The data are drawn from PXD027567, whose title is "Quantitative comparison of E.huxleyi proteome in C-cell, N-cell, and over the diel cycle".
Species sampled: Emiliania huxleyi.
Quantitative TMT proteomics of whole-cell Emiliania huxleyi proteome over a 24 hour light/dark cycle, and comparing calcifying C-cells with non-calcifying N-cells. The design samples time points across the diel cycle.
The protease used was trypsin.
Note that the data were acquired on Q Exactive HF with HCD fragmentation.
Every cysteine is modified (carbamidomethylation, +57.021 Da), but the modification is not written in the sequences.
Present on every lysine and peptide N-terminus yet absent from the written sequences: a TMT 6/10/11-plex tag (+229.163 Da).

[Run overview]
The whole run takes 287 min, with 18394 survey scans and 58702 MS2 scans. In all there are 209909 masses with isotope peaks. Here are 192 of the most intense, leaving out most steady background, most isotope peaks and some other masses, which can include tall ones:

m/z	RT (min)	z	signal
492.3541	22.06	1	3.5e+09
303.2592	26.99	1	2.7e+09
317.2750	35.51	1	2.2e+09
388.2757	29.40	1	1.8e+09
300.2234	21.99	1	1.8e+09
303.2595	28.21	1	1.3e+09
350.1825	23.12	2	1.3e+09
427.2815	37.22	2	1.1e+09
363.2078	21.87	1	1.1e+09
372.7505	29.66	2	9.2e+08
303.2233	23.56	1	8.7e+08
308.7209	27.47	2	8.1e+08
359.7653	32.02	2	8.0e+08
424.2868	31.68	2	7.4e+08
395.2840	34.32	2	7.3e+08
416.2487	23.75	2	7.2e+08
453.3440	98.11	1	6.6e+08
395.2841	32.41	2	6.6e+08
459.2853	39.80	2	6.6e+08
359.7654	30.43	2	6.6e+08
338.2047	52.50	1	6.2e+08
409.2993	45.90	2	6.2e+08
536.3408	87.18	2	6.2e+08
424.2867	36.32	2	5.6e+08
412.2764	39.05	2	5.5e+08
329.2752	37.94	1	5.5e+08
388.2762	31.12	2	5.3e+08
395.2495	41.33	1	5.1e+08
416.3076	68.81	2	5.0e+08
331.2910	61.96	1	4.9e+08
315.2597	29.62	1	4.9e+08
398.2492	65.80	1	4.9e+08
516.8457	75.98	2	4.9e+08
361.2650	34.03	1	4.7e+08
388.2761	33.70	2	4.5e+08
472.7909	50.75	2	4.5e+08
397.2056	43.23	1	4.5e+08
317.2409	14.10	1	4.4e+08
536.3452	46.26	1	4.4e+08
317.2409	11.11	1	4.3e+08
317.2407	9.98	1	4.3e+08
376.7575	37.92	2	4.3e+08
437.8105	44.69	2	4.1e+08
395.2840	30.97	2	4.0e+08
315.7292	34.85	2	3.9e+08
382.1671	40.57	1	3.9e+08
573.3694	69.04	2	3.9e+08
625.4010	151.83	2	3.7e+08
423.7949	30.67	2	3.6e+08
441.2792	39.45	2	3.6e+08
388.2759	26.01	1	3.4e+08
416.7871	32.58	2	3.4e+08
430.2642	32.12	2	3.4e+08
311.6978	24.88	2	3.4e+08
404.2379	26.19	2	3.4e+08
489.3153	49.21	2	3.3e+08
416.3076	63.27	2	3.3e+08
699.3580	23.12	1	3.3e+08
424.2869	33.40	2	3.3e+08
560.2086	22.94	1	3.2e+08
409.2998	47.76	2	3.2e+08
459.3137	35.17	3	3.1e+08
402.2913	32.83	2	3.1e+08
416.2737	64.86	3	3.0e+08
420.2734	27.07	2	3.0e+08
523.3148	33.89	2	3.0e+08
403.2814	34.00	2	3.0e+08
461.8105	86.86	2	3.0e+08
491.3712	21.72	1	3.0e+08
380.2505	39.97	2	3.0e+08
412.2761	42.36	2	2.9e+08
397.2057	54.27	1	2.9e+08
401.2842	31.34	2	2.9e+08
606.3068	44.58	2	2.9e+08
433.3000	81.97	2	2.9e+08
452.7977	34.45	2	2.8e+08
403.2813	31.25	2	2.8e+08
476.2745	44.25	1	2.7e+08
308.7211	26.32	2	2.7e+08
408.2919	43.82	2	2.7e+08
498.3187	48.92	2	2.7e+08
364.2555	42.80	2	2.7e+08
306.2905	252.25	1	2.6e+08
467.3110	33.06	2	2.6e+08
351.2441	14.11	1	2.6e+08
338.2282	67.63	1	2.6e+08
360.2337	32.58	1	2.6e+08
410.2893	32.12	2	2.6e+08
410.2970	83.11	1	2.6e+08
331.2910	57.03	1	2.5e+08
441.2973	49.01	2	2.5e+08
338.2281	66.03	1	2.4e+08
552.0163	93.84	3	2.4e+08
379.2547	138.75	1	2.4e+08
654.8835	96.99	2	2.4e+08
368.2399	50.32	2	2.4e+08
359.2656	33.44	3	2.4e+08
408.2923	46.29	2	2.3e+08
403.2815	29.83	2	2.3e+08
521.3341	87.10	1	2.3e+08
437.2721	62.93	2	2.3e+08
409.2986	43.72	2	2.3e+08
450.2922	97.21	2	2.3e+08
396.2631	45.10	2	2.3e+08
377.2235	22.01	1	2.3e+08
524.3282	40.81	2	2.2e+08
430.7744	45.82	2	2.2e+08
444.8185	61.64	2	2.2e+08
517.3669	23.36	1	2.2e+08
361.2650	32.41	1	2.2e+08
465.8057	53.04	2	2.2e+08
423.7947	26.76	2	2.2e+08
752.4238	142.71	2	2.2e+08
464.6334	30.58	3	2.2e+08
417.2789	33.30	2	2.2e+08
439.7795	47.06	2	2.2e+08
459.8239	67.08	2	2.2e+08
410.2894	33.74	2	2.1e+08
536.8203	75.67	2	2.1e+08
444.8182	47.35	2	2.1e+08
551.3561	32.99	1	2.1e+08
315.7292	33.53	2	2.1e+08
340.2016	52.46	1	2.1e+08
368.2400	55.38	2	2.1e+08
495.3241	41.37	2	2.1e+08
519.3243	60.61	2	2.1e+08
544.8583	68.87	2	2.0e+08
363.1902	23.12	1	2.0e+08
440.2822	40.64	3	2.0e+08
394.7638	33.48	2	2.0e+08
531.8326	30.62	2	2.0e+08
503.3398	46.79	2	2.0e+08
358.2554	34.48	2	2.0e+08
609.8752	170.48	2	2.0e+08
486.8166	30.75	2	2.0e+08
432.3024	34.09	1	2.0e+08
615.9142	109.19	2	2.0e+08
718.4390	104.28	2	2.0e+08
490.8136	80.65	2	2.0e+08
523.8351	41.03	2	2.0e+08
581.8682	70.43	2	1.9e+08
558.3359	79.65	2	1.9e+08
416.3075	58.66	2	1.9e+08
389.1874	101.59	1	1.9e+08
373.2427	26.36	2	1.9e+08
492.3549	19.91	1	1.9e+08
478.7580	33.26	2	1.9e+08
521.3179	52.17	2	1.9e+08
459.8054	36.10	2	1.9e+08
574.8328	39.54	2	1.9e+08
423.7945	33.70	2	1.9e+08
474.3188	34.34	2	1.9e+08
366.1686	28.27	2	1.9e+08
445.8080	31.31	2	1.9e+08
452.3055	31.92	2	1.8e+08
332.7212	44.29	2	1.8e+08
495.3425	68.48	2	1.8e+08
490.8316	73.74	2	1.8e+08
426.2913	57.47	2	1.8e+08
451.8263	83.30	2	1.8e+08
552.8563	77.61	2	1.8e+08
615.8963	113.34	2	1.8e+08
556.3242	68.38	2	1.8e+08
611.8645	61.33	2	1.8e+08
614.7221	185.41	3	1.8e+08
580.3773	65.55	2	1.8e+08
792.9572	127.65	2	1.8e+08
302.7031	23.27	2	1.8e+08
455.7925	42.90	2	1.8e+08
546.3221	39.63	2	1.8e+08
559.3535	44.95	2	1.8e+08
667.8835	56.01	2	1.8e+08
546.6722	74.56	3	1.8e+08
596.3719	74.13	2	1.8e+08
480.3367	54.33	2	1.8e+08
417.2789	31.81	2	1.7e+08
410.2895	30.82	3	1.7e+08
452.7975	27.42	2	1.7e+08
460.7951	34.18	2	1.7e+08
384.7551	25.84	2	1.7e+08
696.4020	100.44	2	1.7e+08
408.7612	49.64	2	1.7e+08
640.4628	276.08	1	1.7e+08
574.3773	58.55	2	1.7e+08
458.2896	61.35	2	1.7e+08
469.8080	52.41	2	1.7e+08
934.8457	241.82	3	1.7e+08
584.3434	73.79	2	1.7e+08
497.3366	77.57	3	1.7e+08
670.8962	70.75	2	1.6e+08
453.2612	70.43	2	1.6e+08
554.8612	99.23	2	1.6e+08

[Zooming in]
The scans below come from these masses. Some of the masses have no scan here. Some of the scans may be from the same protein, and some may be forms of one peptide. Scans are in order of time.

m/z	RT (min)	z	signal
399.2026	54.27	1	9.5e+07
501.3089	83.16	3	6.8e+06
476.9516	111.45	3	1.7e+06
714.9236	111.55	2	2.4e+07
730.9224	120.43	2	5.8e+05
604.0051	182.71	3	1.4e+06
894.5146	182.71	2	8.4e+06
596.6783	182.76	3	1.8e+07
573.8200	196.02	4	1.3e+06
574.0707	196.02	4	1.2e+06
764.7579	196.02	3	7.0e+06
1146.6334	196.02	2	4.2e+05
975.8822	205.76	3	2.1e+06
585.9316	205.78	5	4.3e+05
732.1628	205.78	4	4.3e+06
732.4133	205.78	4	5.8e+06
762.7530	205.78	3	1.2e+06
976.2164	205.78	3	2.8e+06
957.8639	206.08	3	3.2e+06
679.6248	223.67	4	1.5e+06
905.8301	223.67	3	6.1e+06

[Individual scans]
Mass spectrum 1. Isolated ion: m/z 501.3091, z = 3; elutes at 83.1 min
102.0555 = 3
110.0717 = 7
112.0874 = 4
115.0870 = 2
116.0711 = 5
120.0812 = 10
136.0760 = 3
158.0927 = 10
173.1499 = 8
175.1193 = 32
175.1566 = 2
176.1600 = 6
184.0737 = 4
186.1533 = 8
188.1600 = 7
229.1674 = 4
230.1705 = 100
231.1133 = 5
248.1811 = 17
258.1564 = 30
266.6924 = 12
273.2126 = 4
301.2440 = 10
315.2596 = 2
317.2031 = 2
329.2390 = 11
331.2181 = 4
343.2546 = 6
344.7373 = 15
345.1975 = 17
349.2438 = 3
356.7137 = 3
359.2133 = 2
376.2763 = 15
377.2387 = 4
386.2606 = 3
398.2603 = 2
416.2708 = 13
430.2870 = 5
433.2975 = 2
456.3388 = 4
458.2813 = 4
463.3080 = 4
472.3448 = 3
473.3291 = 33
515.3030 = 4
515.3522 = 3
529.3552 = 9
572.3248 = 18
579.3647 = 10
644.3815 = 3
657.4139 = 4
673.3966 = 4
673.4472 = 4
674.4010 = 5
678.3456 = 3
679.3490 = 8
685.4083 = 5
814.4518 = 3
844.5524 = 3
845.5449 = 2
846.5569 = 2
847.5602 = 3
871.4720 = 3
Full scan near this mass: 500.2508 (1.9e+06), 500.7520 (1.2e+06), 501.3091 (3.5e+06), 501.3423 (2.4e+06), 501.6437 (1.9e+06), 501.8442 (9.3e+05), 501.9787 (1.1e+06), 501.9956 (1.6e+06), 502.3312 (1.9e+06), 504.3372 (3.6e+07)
Assigned peaks: 102.0555 is imm(E) | 112.0874 is imm(R-NH3) | 158.0927 is y1-NH3 | 175.1193 is y1 | 230.1705 is tag ion | 266.6924 is y2²⁺ | 317.2031 is a1 | 344.7373 is y4²⁺ | 345.1975 is b1 | 430.2870 is a2 | 458.2813 is b2 | 515.3030 is b3 | 515.3522 is y2-NH3 | 572.3248 is b4 | 579.3647 is y9²⁺ | 657.4139 is a5 | 685.4083 is b5 | 814.4518 is b6 | 871.4720 is b7
Top candidate: DIGGLEGVKR - confident
Protein: Cell division cycle protein 48 (EMIHUDRAFT_439359, R1B302)

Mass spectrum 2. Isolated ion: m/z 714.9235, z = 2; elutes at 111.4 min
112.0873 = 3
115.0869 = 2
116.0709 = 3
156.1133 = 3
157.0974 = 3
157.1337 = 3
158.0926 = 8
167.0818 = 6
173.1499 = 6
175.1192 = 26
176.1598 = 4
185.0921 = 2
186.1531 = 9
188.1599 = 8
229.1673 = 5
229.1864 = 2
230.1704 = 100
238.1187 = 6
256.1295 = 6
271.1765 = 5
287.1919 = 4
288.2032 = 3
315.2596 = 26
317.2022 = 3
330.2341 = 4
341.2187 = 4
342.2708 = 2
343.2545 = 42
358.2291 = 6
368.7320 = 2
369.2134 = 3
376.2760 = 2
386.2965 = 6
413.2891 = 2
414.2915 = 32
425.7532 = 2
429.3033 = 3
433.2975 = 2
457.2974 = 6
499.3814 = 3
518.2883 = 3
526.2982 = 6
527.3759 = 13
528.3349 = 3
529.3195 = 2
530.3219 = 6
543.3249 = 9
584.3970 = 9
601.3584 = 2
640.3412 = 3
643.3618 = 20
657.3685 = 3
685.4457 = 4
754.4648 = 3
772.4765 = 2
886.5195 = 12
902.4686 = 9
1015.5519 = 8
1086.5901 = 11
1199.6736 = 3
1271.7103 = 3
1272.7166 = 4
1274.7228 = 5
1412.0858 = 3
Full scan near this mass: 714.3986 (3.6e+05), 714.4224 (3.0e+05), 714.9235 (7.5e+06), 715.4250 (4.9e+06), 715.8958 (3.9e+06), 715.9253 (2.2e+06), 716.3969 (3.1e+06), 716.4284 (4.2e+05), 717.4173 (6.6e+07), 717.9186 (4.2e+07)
Assigned peaks: 112.0873 is imm(R-NH3) | 157.0974 is internal PS-CO | 158.0926 is y1-NH3 | 167.0818 is internal PS-H2O | 175.1192 is y1 | 185.0921 is internal PS | 230.1704 is tag ion | 238.1187 is internal PSA-H2O | 256.1295 is internal PSA | 271.1765 is y2-NH3 | 288.2032 is y2 | 315.2596 is a1 | 343.2545 is b1 | 369.2134 is internal PSAL | 386.2965 is a2 | 414.2915 is b2 | 499.3814 is a3 | 526.2982 is y5-NH3 | 527.3759 is b3 | 543.3249 is y5 | 584.3970 is b4 | 640.3412 is y6-NH3 | 657.3685 is y6 | 685.4457 is b5 | 754.4648 is b6-H2O | 772.4765 is b6 | 886.5195 is b7 | 902.4686 is y9 | 1015.5519 is y10 | 1086.5901 is y11
Top candidate: LALGTSNPSALR - confident
Protein: Cell division cycle protein 48 (EMIHUDRAFT_439359, R1B302)

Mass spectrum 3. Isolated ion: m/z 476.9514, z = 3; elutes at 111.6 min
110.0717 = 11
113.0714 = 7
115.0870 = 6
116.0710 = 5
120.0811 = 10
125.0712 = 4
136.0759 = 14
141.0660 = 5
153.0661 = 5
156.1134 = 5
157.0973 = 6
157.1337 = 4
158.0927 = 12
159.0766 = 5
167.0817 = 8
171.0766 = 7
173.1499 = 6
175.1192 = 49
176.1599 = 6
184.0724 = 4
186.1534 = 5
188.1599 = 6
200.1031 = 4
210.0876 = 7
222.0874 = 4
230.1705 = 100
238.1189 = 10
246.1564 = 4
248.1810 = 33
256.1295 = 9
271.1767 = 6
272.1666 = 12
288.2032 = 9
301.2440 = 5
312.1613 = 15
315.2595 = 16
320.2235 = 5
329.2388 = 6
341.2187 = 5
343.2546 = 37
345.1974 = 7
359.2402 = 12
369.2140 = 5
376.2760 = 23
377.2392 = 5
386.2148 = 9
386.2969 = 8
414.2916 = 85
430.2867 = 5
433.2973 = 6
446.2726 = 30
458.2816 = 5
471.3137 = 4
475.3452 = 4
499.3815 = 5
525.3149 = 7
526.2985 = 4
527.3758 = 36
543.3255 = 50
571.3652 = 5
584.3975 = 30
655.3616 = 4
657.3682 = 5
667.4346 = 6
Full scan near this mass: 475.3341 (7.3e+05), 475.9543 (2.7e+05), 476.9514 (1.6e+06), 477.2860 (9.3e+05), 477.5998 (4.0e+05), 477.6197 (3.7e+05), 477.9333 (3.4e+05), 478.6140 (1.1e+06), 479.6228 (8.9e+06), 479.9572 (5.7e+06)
Same neutral mass as scan 2, in a different charge state and at about the same time. The peaks in common include that scan's b1, b2, b3, b4, y1, y2, y5 and y6.
Assigned peaks: 141.0660 is internal GT-H2O | 158.0927 is y1-NH3 | 159.0766 is internal GT | 175.1192 is y1 | 230.1705 is tag ion | 238.1189 is internal PSA-H2O | 256.1295 is internal PSA | 271.1767 is y2-NH3 | 272.1666 is y5²⁺ | 288.2032 is y2 | 315.2595 is a1 | 343.2546 is b1 | 359.2402 is y3 | 369.2140 is internal PSAL | 386.2969 is a2 | 414.2916 is b2 | 446.2726 is y4 | 499.3815 is a3 | 525.3149 is y5-H2O | 526.2985 is y5-NH3 | 527.3758 is b3 | 543.3255 is y5 | 584.3975 is b4 | 657.3682 is y6 | 667.4346 is b5-H2O
Top candidate: LALGTSNPSALR - confident
Protein: Cell division cycle protein 48 (EMIHUDRAFT_439359, R1B302)

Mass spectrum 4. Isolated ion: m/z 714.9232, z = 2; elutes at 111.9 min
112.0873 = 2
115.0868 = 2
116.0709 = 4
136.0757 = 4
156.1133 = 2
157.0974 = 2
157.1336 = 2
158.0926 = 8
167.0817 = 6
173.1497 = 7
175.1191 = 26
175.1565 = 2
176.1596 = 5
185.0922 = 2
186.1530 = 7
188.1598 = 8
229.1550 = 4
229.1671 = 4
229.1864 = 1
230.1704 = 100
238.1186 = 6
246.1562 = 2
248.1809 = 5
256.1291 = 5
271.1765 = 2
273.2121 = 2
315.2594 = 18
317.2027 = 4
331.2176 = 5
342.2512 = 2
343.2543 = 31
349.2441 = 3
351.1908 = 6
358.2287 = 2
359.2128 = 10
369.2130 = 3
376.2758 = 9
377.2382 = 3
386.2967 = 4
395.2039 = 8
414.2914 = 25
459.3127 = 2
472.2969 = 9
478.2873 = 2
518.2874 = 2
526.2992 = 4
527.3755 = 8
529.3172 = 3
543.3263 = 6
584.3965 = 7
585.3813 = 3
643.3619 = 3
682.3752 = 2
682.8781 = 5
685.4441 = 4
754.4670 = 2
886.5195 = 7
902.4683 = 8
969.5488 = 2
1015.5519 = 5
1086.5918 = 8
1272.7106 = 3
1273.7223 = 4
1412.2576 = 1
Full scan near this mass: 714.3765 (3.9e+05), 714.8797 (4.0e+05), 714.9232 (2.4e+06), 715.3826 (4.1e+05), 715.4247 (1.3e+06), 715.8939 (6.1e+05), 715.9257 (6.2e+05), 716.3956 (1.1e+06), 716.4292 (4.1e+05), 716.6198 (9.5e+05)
Same neutral mass as scan 3, at another charge and at about the same time. Recurring here: scan 3's b1, b2, b3, b4, y1 and y5.
Assigned peaks: 112.0873 is imm(R-NH3) | 158.0926 is y1-NH3 | 175.1191 is y1 | 230.1704 is tag ion | 238.1186 is internal PSA-H2O | 256.1291 is internal PSA | 271.1765 is y2-NH3 | 315.2594 is a1 | 343.2543 is b1 | 369.2130 is internal PSAL | 386.2967 is a2 | 414.2914 is b2 | 526.2992 is y5-NH3 | 527.3755 is b3 | 543.3263 is y5 | 584.3965 is b4 | 685.4441 is b5 | 754.4670 is b6-H2O | 886.5195 is b7 | 902.4683 is y9 | 1015.5519 is y10 | 1086.5918 is y11
Top candidate: LALGTSNPSALR - confident
Protein: Cell division cycle protein 48 (EMIHUDRAFT_439359, R1B302)

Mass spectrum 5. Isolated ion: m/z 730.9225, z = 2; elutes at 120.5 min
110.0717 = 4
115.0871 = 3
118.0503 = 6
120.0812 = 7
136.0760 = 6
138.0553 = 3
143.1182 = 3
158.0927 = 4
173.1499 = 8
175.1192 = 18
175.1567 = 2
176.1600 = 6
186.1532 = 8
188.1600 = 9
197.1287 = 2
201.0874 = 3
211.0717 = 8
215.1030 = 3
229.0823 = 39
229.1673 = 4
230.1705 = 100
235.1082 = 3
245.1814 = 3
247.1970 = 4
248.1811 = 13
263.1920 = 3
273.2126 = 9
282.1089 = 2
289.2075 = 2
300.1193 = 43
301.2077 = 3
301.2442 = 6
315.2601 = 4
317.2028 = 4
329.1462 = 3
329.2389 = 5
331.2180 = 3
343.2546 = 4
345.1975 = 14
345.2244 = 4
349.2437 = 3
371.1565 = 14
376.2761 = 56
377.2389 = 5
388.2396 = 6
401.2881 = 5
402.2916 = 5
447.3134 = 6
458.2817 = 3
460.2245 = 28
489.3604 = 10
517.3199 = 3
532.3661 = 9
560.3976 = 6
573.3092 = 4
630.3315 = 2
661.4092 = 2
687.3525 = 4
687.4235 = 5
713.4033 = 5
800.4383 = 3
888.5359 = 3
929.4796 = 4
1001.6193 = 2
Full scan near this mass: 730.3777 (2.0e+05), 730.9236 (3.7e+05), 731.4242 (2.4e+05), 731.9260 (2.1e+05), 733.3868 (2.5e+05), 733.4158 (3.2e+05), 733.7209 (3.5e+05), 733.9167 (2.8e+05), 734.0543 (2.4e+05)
Assigned peaks: 230.1705 is tag ion | 317.2028 is a1 | 345.1975 is b1 | 376.2761 is y1 | 460.2245 is b2 | 532.3661 is y3 | 573.3092 is b3 | 630.3315 is b4 | 661.4092 is y4 | 687.3525 is b5 | 800.4383 is b6 | 888.5359 is y7 | 929.4796 is b7 | 1001.6193 is y8
Top candidate: DDIGGLEGVK - confident
Protein: Cell division cycle protein 48 (EMIHUDRAFT_439359, R1B302)

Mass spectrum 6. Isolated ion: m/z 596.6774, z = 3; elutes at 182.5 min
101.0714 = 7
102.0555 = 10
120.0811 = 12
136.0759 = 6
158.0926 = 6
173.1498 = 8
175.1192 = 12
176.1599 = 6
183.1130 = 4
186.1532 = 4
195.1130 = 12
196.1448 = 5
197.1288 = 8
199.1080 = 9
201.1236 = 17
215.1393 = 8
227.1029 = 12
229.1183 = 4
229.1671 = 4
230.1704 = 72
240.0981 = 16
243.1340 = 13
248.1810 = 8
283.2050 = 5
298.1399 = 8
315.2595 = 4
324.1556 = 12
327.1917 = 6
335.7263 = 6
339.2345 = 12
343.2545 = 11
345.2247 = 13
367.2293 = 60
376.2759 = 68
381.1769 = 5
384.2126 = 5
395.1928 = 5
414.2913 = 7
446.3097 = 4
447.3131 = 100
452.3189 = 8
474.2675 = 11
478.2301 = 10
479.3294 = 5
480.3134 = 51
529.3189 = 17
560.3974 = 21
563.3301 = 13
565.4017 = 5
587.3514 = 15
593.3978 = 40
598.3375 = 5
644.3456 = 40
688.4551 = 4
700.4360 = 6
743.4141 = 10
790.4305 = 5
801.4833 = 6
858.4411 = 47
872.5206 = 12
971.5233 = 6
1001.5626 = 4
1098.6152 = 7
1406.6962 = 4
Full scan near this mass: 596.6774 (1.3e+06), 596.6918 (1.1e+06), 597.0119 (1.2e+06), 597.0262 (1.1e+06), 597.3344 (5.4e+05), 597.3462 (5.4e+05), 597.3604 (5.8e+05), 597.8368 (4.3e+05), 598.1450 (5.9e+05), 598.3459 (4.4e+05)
Assigned peaks: 101.0714 is imm(Q) | 102.0555 is imm(E) | 230.1704 is tag ion | 315.2595 is a1 | 343.2545 is b1 | 376.2759 is y1 | 414.2913 is b2 | 447.3131 is y2 | 529.3189 is b3 | 560.3974 is y3 | 644.3456 is b4 | 688.4551 is y4 | 743.4141 is b5 | 858.4411 is b6 | 971.5233 is b7
Top candidate: LADDVDLEQLAK - confident
Protein: Cell division cycle protein 48 (EMIHUDRAFT_439359, R1B302)
Probably co-isolated: HILPPEATLLELGR (3+), giving 175.1192 is y1 | 345.2247 is y3 | 474.2675 is y4 | 480.3134 is b2 | 587.3514 is y5 | 593.3978 is b3 | 700.4360 is y6 | 801.4833 is y7 | 872.5206 is y8 | 1001.5626 is y9 | 1098.6152 is y10

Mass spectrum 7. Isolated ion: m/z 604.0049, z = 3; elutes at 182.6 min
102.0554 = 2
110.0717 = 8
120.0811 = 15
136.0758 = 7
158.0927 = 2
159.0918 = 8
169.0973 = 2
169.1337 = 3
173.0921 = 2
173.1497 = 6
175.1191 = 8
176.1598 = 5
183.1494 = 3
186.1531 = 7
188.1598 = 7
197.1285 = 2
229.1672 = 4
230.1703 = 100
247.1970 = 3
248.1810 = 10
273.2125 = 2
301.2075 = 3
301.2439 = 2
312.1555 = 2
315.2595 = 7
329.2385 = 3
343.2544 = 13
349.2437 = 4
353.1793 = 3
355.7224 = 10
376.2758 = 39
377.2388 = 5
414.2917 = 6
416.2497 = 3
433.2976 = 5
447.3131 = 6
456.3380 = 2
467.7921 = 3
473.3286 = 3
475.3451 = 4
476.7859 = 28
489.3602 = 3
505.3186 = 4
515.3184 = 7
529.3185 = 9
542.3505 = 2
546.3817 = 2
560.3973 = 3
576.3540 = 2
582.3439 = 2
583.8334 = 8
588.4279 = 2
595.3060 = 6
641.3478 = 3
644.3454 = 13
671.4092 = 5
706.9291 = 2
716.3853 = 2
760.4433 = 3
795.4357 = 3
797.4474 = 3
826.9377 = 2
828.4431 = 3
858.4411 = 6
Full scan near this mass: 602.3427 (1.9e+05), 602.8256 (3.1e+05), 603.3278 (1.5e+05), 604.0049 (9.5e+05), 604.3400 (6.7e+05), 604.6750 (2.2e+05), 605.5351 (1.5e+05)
Against scan 6, this peptide measures about 21.98 Da heavier. The peaks in common include that scan's b1, b2, b3, b4, b6, y1, y2 and y3.
Assigned peaks: 230.1703 is tag ion | 315.2595 is a1 | 343.2544 is b1 | 376.2758 is y1 | 414.2917 is b2 | 447.3131 is y2 | 476.7859 is y6²⁺ | 529.3185 is b3 | 560.3973 is y3 | 583.8334 is y8²⁺ | 641.3478 is y9²⁺ | 644.3454 is b4 | 858.4411 is b6
Top candidate: LADDVDLEQLAK plus a sodium ion in place of a proton (+21.982 Da), site not determined - probable
Protein: Cell division cycle protein 48 (EMIHUDRAFT_439359, R1B302)

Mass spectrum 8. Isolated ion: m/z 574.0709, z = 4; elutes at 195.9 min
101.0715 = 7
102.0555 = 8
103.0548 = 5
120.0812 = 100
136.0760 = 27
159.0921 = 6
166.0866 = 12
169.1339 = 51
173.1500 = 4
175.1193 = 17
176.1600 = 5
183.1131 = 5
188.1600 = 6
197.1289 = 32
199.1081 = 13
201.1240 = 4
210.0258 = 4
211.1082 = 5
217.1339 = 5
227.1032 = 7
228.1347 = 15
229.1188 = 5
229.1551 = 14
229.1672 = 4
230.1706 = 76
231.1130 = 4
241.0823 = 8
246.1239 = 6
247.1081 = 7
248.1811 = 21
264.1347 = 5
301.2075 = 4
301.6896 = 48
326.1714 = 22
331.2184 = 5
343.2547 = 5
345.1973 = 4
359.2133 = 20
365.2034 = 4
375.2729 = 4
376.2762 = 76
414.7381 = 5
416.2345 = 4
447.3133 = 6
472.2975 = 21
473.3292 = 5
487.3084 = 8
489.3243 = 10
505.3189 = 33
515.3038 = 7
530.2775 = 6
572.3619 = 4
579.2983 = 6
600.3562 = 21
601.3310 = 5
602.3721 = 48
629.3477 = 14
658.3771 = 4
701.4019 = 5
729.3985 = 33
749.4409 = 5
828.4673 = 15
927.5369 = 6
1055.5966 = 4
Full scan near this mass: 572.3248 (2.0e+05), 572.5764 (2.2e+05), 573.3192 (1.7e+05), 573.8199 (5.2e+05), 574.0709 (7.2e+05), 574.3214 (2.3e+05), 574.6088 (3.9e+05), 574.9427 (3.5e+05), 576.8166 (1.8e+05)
Assigned peaks: 101.0715 is imm(Q) | 102.0555 is imm(E) | 120.0812 is imm(F) | 136.0760 is imm(Y) | 169.1339 is internal PV-CO | 197.1289 is internal PV | 199.1081 is internal PE-CO | 201.1240 is internal EV-CO | 211.1082 is internal EV-H2O | 227.1032 is internal PE | 228.1347 is internal VQ | 229.1188 is internal EV | 230.1706 is tag ion | 301.6896 is y3²⁺ | 326.1714 is internal PVE | 331.2184 is a1 | 359.2133 is b1 | 376.2762 is y1 | 472.2975 is b2 | 487.3084 is y2-H2O | 505.3189 is y2 | 572.3619 is a3 | 600.3562 is b3 | 602.3721 is y3 | 701.4019 is a4 | 729.3985 is b4 | 749.4409 is y4 | 828.4673 is b5 | 927.5369 is b6 | 1055.5966 is b7
Top candidate: ELQEVVQYPVEFPEK as its M+1 isotope - confident
Protein: Cell division cycle protein 48 (EMIHUDRAFT_439359, R1B302)

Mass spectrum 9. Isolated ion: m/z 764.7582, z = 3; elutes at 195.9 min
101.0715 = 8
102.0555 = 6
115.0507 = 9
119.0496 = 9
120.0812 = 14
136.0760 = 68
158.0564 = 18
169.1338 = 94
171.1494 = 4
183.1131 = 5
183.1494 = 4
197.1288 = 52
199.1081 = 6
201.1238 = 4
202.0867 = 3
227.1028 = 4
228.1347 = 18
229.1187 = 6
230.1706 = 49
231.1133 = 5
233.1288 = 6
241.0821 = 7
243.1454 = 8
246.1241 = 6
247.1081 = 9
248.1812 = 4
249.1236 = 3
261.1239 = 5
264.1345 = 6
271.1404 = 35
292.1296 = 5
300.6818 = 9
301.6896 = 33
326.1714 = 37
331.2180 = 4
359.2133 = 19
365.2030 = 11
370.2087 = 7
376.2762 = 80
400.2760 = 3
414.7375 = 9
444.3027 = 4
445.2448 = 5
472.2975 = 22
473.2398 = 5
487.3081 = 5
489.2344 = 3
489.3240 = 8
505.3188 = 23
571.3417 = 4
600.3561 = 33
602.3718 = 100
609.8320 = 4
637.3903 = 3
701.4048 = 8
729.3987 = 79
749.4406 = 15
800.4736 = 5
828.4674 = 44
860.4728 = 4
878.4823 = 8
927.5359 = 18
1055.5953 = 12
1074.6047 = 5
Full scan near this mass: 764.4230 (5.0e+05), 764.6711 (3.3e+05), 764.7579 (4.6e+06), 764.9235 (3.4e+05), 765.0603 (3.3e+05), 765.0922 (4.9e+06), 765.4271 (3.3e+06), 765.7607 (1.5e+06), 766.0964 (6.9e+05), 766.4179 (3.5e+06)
Assigned peaks: 101.0715 is imm(Q) | 102.0555 is imm(E) | 120.0812 is imm(F) | 136.0760 is imm(Y) | 169.1338 is internal PV-CO | 197.1288 is internal PV | 199.1081 is internal PE-CO | 201.1238 is internal EV-CO | 227.1028 is internal PE | 228.1347 is internal VQ | 229.1187 is internal EV | 230.1706 is tag ion | 233.1288 is internal YP-CO | 261.1239 is internal YP | 264.1345 is internal QY-CO | 292.1296 is internal QY | 301.6896 is y3²⁺ | 326.1714 is internal PVE | 331.2180 is a1 | 359.2133 is b1 | 376.2762 is y1 | 444.3027 is a2 | 472.2975 is b2 | 473.2398 is internal PVEF | 487.3081 is y2-H2O | 489.2344 is internal YPVE | 505.3188 is y2 | 600.3561 is b3 | 602.3718 is y3 | 701.4048 is a4 | 729.3987 is b4 | 749.4406 is y4 | 800.4736 is a5 | 828.4674 is b5 | 860.4728 is y5-H2O | 878.4823 is y5 | 927.5359 is b6 | 1055.5953 is b7 | 1074.6047 is y7
Top candidate: ELQEVVQYPVEFPEK - confident
Protein: Cell division cycle protein 48 (EMIHUDRAFT_439359, R1B302)

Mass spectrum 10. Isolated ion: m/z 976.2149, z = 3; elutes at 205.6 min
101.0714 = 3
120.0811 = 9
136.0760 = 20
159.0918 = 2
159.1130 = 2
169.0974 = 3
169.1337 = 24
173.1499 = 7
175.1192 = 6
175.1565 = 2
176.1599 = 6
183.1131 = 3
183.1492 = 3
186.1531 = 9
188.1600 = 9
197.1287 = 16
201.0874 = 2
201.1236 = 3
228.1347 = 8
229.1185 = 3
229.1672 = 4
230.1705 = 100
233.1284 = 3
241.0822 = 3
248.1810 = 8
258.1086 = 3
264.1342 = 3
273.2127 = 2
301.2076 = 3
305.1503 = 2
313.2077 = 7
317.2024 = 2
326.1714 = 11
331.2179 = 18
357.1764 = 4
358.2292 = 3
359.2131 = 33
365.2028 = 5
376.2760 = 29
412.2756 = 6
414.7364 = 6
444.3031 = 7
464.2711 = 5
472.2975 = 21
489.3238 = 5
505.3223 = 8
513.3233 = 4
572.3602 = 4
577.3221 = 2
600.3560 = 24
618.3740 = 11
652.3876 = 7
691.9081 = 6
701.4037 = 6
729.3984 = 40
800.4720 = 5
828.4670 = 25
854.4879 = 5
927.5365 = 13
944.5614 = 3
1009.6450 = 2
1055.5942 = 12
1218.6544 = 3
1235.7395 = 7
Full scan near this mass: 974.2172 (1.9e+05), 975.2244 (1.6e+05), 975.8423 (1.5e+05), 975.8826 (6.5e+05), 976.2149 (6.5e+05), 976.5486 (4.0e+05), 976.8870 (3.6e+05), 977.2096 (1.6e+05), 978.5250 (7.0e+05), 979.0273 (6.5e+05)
Assigned peaks: 101.0714 is imm(Q) | 120.0811 is imm(F) | 136.0760 is imm(Y) | 169.1337 is internal PV-CO | 197.1287 is internal PV | 201.1236 is internal EV-CO | 228.1347 is internal VQ | 229.1185 is internal EV | 230.1705 is tag ion | 258.1086 is internal QE | 326.1714 is internal PVE | 331.2179 is a1 | 357.1764 is internal QEV | 359.2131 is b1 | 376.2760 is y1 | 444.3031 is a2 | 472.2975 is b2 | 505.3223 is y2 | 572.3602 is a3 | 600.3560 is b3 | 618.3740 is y6²⁺ | 652.3876 is y3 | 691.9081 is y7²⁺ | 701.4037 is a4 | 729.3984 is b4 | 800.4720 is a5 | 828.4670 is b5 | 854.4879 is y10²⁺ | 927.5365 is b6 | 1009.6450 is y4 | 1055.5942 is b7 | 1218.6544 is b8 | 1235.7395 is y6
Top candidate: ELQEVVQYPVEFPEKFEK as its M+1 isotope - confident
Protein: Cell division cycle protein 48 (EMIHUDRAFT_439359, R1B302)

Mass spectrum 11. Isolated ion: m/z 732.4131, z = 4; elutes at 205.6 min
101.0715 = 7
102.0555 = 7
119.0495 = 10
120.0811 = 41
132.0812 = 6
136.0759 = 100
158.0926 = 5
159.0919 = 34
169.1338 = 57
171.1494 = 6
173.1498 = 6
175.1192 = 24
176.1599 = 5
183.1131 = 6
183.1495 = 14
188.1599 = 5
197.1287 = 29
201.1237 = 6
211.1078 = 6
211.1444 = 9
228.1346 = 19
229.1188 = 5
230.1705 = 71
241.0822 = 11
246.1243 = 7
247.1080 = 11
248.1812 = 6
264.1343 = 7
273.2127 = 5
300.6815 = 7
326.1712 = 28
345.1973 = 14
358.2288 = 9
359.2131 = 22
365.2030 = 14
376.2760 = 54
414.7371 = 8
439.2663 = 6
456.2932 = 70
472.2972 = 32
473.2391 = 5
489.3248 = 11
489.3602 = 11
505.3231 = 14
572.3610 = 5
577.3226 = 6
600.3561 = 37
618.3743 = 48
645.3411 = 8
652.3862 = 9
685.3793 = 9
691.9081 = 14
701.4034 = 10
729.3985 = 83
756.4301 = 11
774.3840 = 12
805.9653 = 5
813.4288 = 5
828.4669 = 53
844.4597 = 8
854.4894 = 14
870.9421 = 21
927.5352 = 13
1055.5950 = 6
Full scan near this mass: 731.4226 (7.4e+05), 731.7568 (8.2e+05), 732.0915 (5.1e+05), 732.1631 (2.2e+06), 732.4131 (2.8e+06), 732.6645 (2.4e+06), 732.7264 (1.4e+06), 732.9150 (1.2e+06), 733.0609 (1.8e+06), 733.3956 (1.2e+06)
Assigned peaks: 101.0715 is imm(Q) | 102.0555 is imm(E) | 120.0811 is imm(F) | 136.0759 is imm(Y) | 169.1338 is internal PV-CO | 197.1287 is internal PV | 201.1237 is internal EV-CO | 211.1078 is internal EV-H2O | 228.1346 is internal VQ | 229.1188 is internal EV | 230.1705 is tag ion | 326.1712 is internal PVE | 359.2131 is b1 | 376.2760 is y1 | 472.2972 is b2 | 473.2391 is internal PVEF | 505.3231 is y2 | 572.3610 is a3 | 600.3561 is b3 | 618.3743 is y6²⁺ | 652.3862 is y3 | 691.9081 is y7²⁺ | 701.4034 is a4 | 729.3985 is b4 | 756.4301 is y8²⁺ | 805.9653 is y9²⁺ | 828.4669 is b5 | 854.4894 is y10²⁺ | 927.5352 is b6 | 1055.5950 is b7
Top candidate: ELQEVVQYPVEFPEKFEK as its M+1 isotope - confident
Protein: Cell division cycle protein 48 (EMIHUDRAFT_439359, R1B302)

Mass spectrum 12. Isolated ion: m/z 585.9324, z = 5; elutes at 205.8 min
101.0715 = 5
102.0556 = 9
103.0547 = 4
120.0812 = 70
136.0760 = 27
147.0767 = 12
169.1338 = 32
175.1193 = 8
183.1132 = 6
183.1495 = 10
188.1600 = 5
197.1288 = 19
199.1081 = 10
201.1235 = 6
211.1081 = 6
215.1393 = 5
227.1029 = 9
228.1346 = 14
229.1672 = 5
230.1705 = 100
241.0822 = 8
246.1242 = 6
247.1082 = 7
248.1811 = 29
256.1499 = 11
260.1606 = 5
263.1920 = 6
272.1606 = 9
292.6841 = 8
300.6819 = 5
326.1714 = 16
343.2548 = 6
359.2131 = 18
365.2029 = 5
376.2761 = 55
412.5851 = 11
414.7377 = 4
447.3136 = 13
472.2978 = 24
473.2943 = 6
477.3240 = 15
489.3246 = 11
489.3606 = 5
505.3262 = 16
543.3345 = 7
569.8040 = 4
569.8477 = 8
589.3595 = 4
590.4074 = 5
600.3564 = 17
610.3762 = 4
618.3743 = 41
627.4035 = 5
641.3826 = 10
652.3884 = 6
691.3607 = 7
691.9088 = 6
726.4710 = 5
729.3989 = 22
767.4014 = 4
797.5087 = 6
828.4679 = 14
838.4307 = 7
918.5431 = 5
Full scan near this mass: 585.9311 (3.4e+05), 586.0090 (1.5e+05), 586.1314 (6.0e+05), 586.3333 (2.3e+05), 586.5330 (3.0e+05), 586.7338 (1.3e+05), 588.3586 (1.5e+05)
Relative to scan 9, this peptide measures about 633.37 Da heavier. Shared peaks include that scan's b1, b2, b3, b4, b5 and y1. Shifted by that mass, divided by the ion's charge: that scan's y3²⁺ to 618.3743 (y6²⁺ here).
Assigned peaks: 101.0715 is imm(Q) | 102.0556 is imm(E) | 120.0812 is imm(F) | 136.0760 is imm(Y) | 230.1705 is tag ion | 326.1714 is internal PVE | 359.2131 is b1 | 376.2761 is y1 | 412.5851 is y6³⁺ | 472.2978 is b2 | 569.8477 is y5²⁺ | 600.3564 is b3 | 618.3743 is y6²⁺ | 652.3884 is y3 | 691.9088 is y7²⁺ | 729.3989 is b4 | 828.4679 is b5
Top candidate: ELQEVVQYPVEFPEKFEK - confident
Protein: Cell division cycle protein 48 (EMIHUDRAFT_439359, R1B302)

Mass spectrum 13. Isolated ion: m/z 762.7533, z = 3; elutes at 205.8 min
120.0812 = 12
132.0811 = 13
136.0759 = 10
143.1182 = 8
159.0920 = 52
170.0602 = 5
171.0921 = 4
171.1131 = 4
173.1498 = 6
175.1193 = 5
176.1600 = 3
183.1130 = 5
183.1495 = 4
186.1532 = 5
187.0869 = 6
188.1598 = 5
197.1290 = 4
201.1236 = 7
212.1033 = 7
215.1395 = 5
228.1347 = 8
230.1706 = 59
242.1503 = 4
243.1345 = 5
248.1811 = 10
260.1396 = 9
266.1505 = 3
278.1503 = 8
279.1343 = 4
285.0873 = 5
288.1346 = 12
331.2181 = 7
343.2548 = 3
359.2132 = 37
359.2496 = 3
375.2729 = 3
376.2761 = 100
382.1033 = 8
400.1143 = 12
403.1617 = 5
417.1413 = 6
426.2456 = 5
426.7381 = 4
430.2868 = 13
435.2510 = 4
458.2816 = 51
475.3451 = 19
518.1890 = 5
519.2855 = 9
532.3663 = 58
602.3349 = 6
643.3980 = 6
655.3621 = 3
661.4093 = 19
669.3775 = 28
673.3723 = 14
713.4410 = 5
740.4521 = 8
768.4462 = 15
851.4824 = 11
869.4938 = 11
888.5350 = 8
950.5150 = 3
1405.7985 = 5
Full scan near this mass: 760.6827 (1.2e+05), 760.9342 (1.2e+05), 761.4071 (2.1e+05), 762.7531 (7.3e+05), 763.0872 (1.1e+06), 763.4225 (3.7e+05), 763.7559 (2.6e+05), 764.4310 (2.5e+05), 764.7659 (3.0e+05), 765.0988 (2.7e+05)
Against scan 5, the neutral mass is about 825.41 Da heavier. Shared peaks include that scan's y1, y3, y4 and y7.
Assigned peaks: 143.1182 is internal IG-CO | 159.0920 is imm(W) | 171.1131 is internal IG | 183.1130 is internal VT-H2O | 197.1290 is internal VP | 201.1236 is internal VT | 212.1033 is internal PN | 215.1395 is internal LE-CO | 228.1347 is internal IGG | 230.1706 is tag ion | 243.1345 is internal LE | 260.1396 is internal TW-CO | 288.1346 is internal TW | 331.2181 is a1 | 359.2132 is b1 | 359.2496 is y1-NH3 | 376.2761 is y1 | 403.1617 is internal TWD | 417.1413 is internal WDD | 430.2868 is a2 | 458.2816 is b2 | 475.3451 is y2 | 518.1890 is internal TWDD | 532.3663 is y3 | 643.3980 is y4-H2O | 661.4093 is y4 | 669.3775 is b4 | 740.4521 is a5 | 768.4462 is b5 | 851.4824 is b6-H2O | 869.4938 is b6 | 888.5350 is y7
Top candidate: EVPNVTWDDIGGLEGVK - confident
Protein: Cell division cycle protein 48 (EMIHUDRAFT_439359, R1B302)

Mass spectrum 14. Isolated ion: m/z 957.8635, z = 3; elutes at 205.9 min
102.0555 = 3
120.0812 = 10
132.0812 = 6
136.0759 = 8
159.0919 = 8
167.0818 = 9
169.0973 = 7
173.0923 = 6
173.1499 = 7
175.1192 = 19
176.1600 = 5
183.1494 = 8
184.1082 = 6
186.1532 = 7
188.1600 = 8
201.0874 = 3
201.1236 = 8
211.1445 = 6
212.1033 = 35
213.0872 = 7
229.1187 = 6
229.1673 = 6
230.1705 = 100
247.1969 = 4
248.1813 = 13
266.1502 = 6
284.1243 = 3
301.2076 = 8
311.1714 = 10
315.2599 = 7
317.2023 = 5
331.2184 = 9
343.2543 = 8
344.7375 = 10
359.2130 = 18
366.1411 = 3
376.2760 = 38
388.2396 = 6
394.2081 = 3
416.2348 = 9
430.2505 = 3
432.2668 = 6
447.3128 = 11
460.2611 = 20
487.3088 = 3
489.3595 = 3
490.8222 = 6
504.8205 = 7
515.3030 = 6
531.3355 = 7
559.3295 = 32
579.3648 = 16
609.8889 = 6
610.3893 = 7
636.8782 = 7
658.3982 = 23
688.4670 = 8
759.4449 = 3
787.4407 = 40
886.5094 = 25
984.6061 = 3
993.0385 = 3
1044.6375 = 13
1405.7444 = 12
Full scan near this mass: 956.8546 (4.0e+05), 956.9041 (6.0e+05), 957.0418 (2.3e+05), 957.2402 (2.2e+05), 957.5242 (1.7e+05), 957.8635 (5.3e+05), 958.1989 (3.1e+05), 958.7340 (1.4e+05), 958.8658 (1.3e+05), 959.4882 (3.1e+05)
Assigned peaks: 102.0555 is imm(E) | 159.0919 is imm(W) | 175.1192 is y1 | 230.1705 is tag ion | 311.1714 is internal VPN | 331.2184 is a1 | 344.7375 is y4²⁺ | 359.2130 is b1 | 432.2668 is a2 | 460.2611 is b2 | 531.3355 is a3 | 559.3295 is b3 | 579.3648 is y9²⁺ | 636.8782 is y10²⁺ | 658.3982 is b4 | 688.4670 is y4 | 759.4449 is a5 | 787.4407 is b5 | 886.5094 is b6 | 993.0385 is y16²⁺ | 1044.6375 is y8
Top candidate: ETVVEVPNVTWDDIGGLEGVKR as its M+1 isotope - confident
Protein: Cell division cycle protein 48 (EMIHUDRAFT_439359, R1B302)

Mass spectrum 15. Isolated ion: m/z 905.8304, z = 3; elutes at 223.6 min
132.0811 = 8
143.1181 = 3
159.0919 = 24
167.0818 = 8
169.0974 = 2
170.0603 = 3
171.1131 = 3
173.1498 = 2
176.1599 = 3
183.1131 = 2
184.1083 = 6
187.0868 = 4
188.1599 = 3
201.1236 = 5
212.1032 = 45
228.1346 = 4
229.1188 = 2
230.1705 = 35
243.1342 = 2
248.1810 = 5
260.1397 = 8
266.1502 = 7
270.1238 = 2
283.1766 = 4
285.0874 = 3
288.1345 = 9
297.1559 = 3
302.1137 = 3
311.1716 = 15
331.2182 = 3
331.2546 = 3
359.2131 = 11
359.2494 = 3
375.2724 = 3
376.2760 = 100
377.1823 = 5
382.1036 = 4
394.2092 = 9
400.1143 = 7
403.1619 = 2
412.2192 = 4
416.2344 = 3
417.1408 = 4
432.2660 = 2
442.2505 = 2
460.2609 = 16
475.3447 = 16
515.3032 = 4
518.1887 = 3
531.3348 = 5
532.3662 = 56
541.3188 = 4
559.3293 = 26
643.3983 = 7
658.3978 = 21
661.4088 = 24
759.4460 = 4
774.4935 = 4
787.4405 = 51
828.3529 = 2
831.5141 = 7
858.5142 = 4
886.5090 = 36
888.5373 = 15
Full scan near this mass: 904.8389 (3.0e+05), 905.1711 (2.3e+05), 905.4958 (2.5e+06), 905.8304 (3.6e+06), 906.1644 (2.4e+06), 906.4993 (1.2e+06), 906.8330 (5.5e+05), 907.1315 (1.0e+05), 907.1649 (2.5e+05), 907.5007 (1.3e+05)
Assigned peaks: 143.1181 is internal IG-CO | 159.0919 is imm(W) | 171.1131 is internal IG | 183.1131 is internal TV-H2O | 184.1083 is internal PN-CO | 201.1236 is internal TV | 212.1032 is internal PN | 228.1346 is internal IGG | 229.1188 is internal VE | 230.1705 is tag ion | 243.1342 is internal LE | 260.1397 is internal TW-CO | 270.1238 is internal TW-H2O | 288.1345 is internal TW | 302.1137 is internal WD | 311.1716 is internal VPN | 331.2182 is a1 | 359.2131 is b1 | 359.2494 is y1-NH3 | 376.2760 is y1 | 403.1619 is internal TWD | 412.2192 is internal PNVT | 417.1408 is internal WDD | 432.2660 is a2 | 442.2505 is b2-H2O | 460.2609 is b2 | 475.3447 is y2 | 518.1887 is internal TWDD | 531.3348 is a3 | 532.3662 is y3 | 541.3188 is b3-H2O | 559.3293 is b3 | 643.3983 is y4-H2O | 658.3978 is b4 | 661.4088 is y4 | 759.4460 is a5 | 774.4935 is y5 | 787.4405 is b5 | 831.5141 is y6 | 858.5142 is a6 | 886.5090 is b6 | 888.5373 is y7
Top candidate: ETVVEVPNVTWDDIGGLEGVK as its M+1 isotope - confident
Protein: Cell division cycle protein 48 (EMIHUDRAFT_439359, R1B302)

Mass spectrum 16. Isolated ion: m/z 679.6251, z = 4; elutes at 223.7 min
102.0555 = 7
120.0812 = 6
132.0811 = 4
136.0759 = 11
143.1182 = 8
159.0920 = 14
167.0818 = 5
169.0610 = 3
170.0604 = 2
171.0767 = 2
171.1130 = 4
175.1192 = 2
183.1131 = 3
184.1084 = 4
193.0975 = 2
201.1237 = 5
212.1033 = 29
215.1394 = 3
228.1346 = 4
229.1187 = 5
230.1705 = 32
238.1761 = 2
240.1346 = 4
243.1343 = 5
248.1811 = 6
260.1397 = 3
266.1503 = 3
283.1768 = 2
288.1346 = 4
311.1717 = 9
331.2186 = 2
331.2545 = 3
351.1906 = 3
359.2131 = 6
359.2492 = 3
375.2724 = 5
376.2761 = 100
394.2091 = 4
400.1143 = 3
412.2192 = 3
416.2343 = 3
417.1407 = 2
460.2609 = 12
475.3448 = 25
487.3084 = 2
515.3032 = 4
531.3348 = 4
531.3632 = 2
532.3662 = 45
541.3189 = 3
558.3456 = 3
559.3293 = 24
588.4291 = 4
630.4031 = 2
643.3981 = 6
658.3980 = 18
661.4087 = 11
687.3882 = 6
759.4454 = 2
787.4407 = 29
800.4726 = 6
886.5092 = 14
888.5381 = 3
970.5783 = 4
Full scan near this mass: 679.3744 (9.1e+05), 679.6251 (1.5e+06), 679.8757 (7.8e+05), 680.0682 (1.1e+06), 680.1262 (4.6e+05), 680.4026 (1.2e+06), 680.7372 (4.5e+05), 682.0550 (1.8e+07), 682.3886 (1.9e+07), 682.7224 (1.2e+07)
Assigned peaks: 102.0555 is imm(E) | 143.1182 is internal IG-CO | 159.0920 is imm(W) | 171.1130 is internal IG | 183.1131 is internal TV-H2O | 184.1084 is internal PN-CO | 201.1237 is internal TV | 212.1033 is internal PN | 215.1394 is internal LE-CO | 228.1346 is internal IGG | 229.1187 is internal VE | 230.1705 is tag ion | 238.1761 is y2²⁺ | 243.1343 is internal LE | 260.1397 is internal TW-CO | 288.1346 is internal TW | 311.1717 is internal VPN | 331.2186 is a1 | 359.2131 is b1 | 359.2492 is y1-NH3 | 376.2761 is y1 | 412.2192 is internal PNVT | 417.1407 is internal WDD | 460.2609 is b2 | 475.3448 is y2 | 531.3348 is a3 | 532.3662 is y3 | 541.3189 is b3-H2O | 559.3293 is b3 | 630.4031 is a4 | 643.3981 is y4-H2O | 658.3980 is b4 | 661.4087 is y4 | 759.4454 is a5 | 787.4407 is b5 | 886.5092 is b6 | 888.5381 is y7
Top candidate: ETVVEVPNVTWDDIGGLEGVK as its M+1 isotope - confident
Protein: Cell division cycle protein 48 (EMIHUDRAFT_439359, R1B302)

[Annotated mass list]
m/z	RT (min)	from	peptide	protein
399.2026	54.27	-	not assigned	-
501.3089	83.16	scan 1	DIGGLEGVKR	Cell division cycle protein 48 (R1B302)
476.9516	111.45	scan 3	LALGTSNPSALR	Cell division cycle protein 48 (R1B302)
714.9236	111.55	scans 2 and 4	LALGTSNPSALR	Cell division cycle protein 48 (R1B302)
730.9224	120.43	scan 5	DDIGGLEGVK	Cell division cycle protein 48 (R1B302)
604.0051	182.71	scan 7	LADDVDLEQLAK with a sodium ion in place of a proton (+21.982 Da) (unlocalised)	Cell division cycle protein 48 (R1B302)
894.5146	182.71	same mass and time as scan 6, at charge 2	LADDVDLEQLAK	Cell division cycle protein 48 (R1B302)
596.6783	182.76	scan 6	LADDVDLEQLAK	Cell division cycle protein 48 (R1B302)
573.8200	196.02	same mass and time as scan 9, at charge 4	ELQEVVQYPVEFPEK	Cell division cycle protein 48 (R1B302)
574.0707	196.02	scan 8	ELQEVVQYPVEFPEK as its M+1 isotope	Cell division cycle protein 48 (R1B302)
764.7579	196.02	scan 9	ELQEVVQYPVEFPEK	Cell division cycle protein 48 (R1B302)
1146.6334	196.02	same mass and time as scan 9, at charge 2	ELQEVVQYPVEFPEK	Cell division cycle protein 48 (R1B302)
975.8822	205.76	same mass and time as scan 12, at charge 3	ELQEVVQYPVEFPEKFEK	Cell division cycle protein 48 (R1B302)
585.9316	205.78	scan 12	ELQEVVQYPVEFPEKFEK	Cell division cycle protein 48 (R1B302)
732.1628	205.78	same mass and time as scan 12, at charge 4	ELQEVVQYPVEFPEKFEK	Cell division cycle protein 48 (R1B302)
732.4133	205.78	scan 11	ELQEVVQYPVEFPEKFEK as its M+1 isotope	Cell division cycle protein 48 (R1B302)
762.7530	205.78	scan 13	EVPNVTWDDIGGLEGVK	Cell division cycle protein 48 (R1B302)
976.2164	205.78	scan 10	ELQEVVQYPVEFPEKFEK as its M+1 isotope	Cell division cycle protein 48 (R1B302)
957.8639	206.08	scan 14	ETVVEVPNVTWDDIGGLEGVKR as its M+1 isotope	Cell division cycle protein 48 (R1B302)
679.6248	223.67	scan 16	ETVVEVPNVTWDDIGGLEGVK as its M+1 isotope	Cell division cycle protein 48 (R1B302)
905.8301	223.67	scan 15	ETVVEVPNVTWDDIGGLEGVK as its M+1 isotope	Cell division cycle protein 48 (R1B302)

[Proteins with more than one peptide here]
- Scans 1, 2, 3, 4, 5, 6, 7, 8, 9, 10, 11, 12, 13, 14, 15 and 16: 9 peptides of Cell division cycle protein 48 (EMIHUDRAFT_439359, R1B302). These scans cover residues 383-394 and 447-498 of its 800 residues.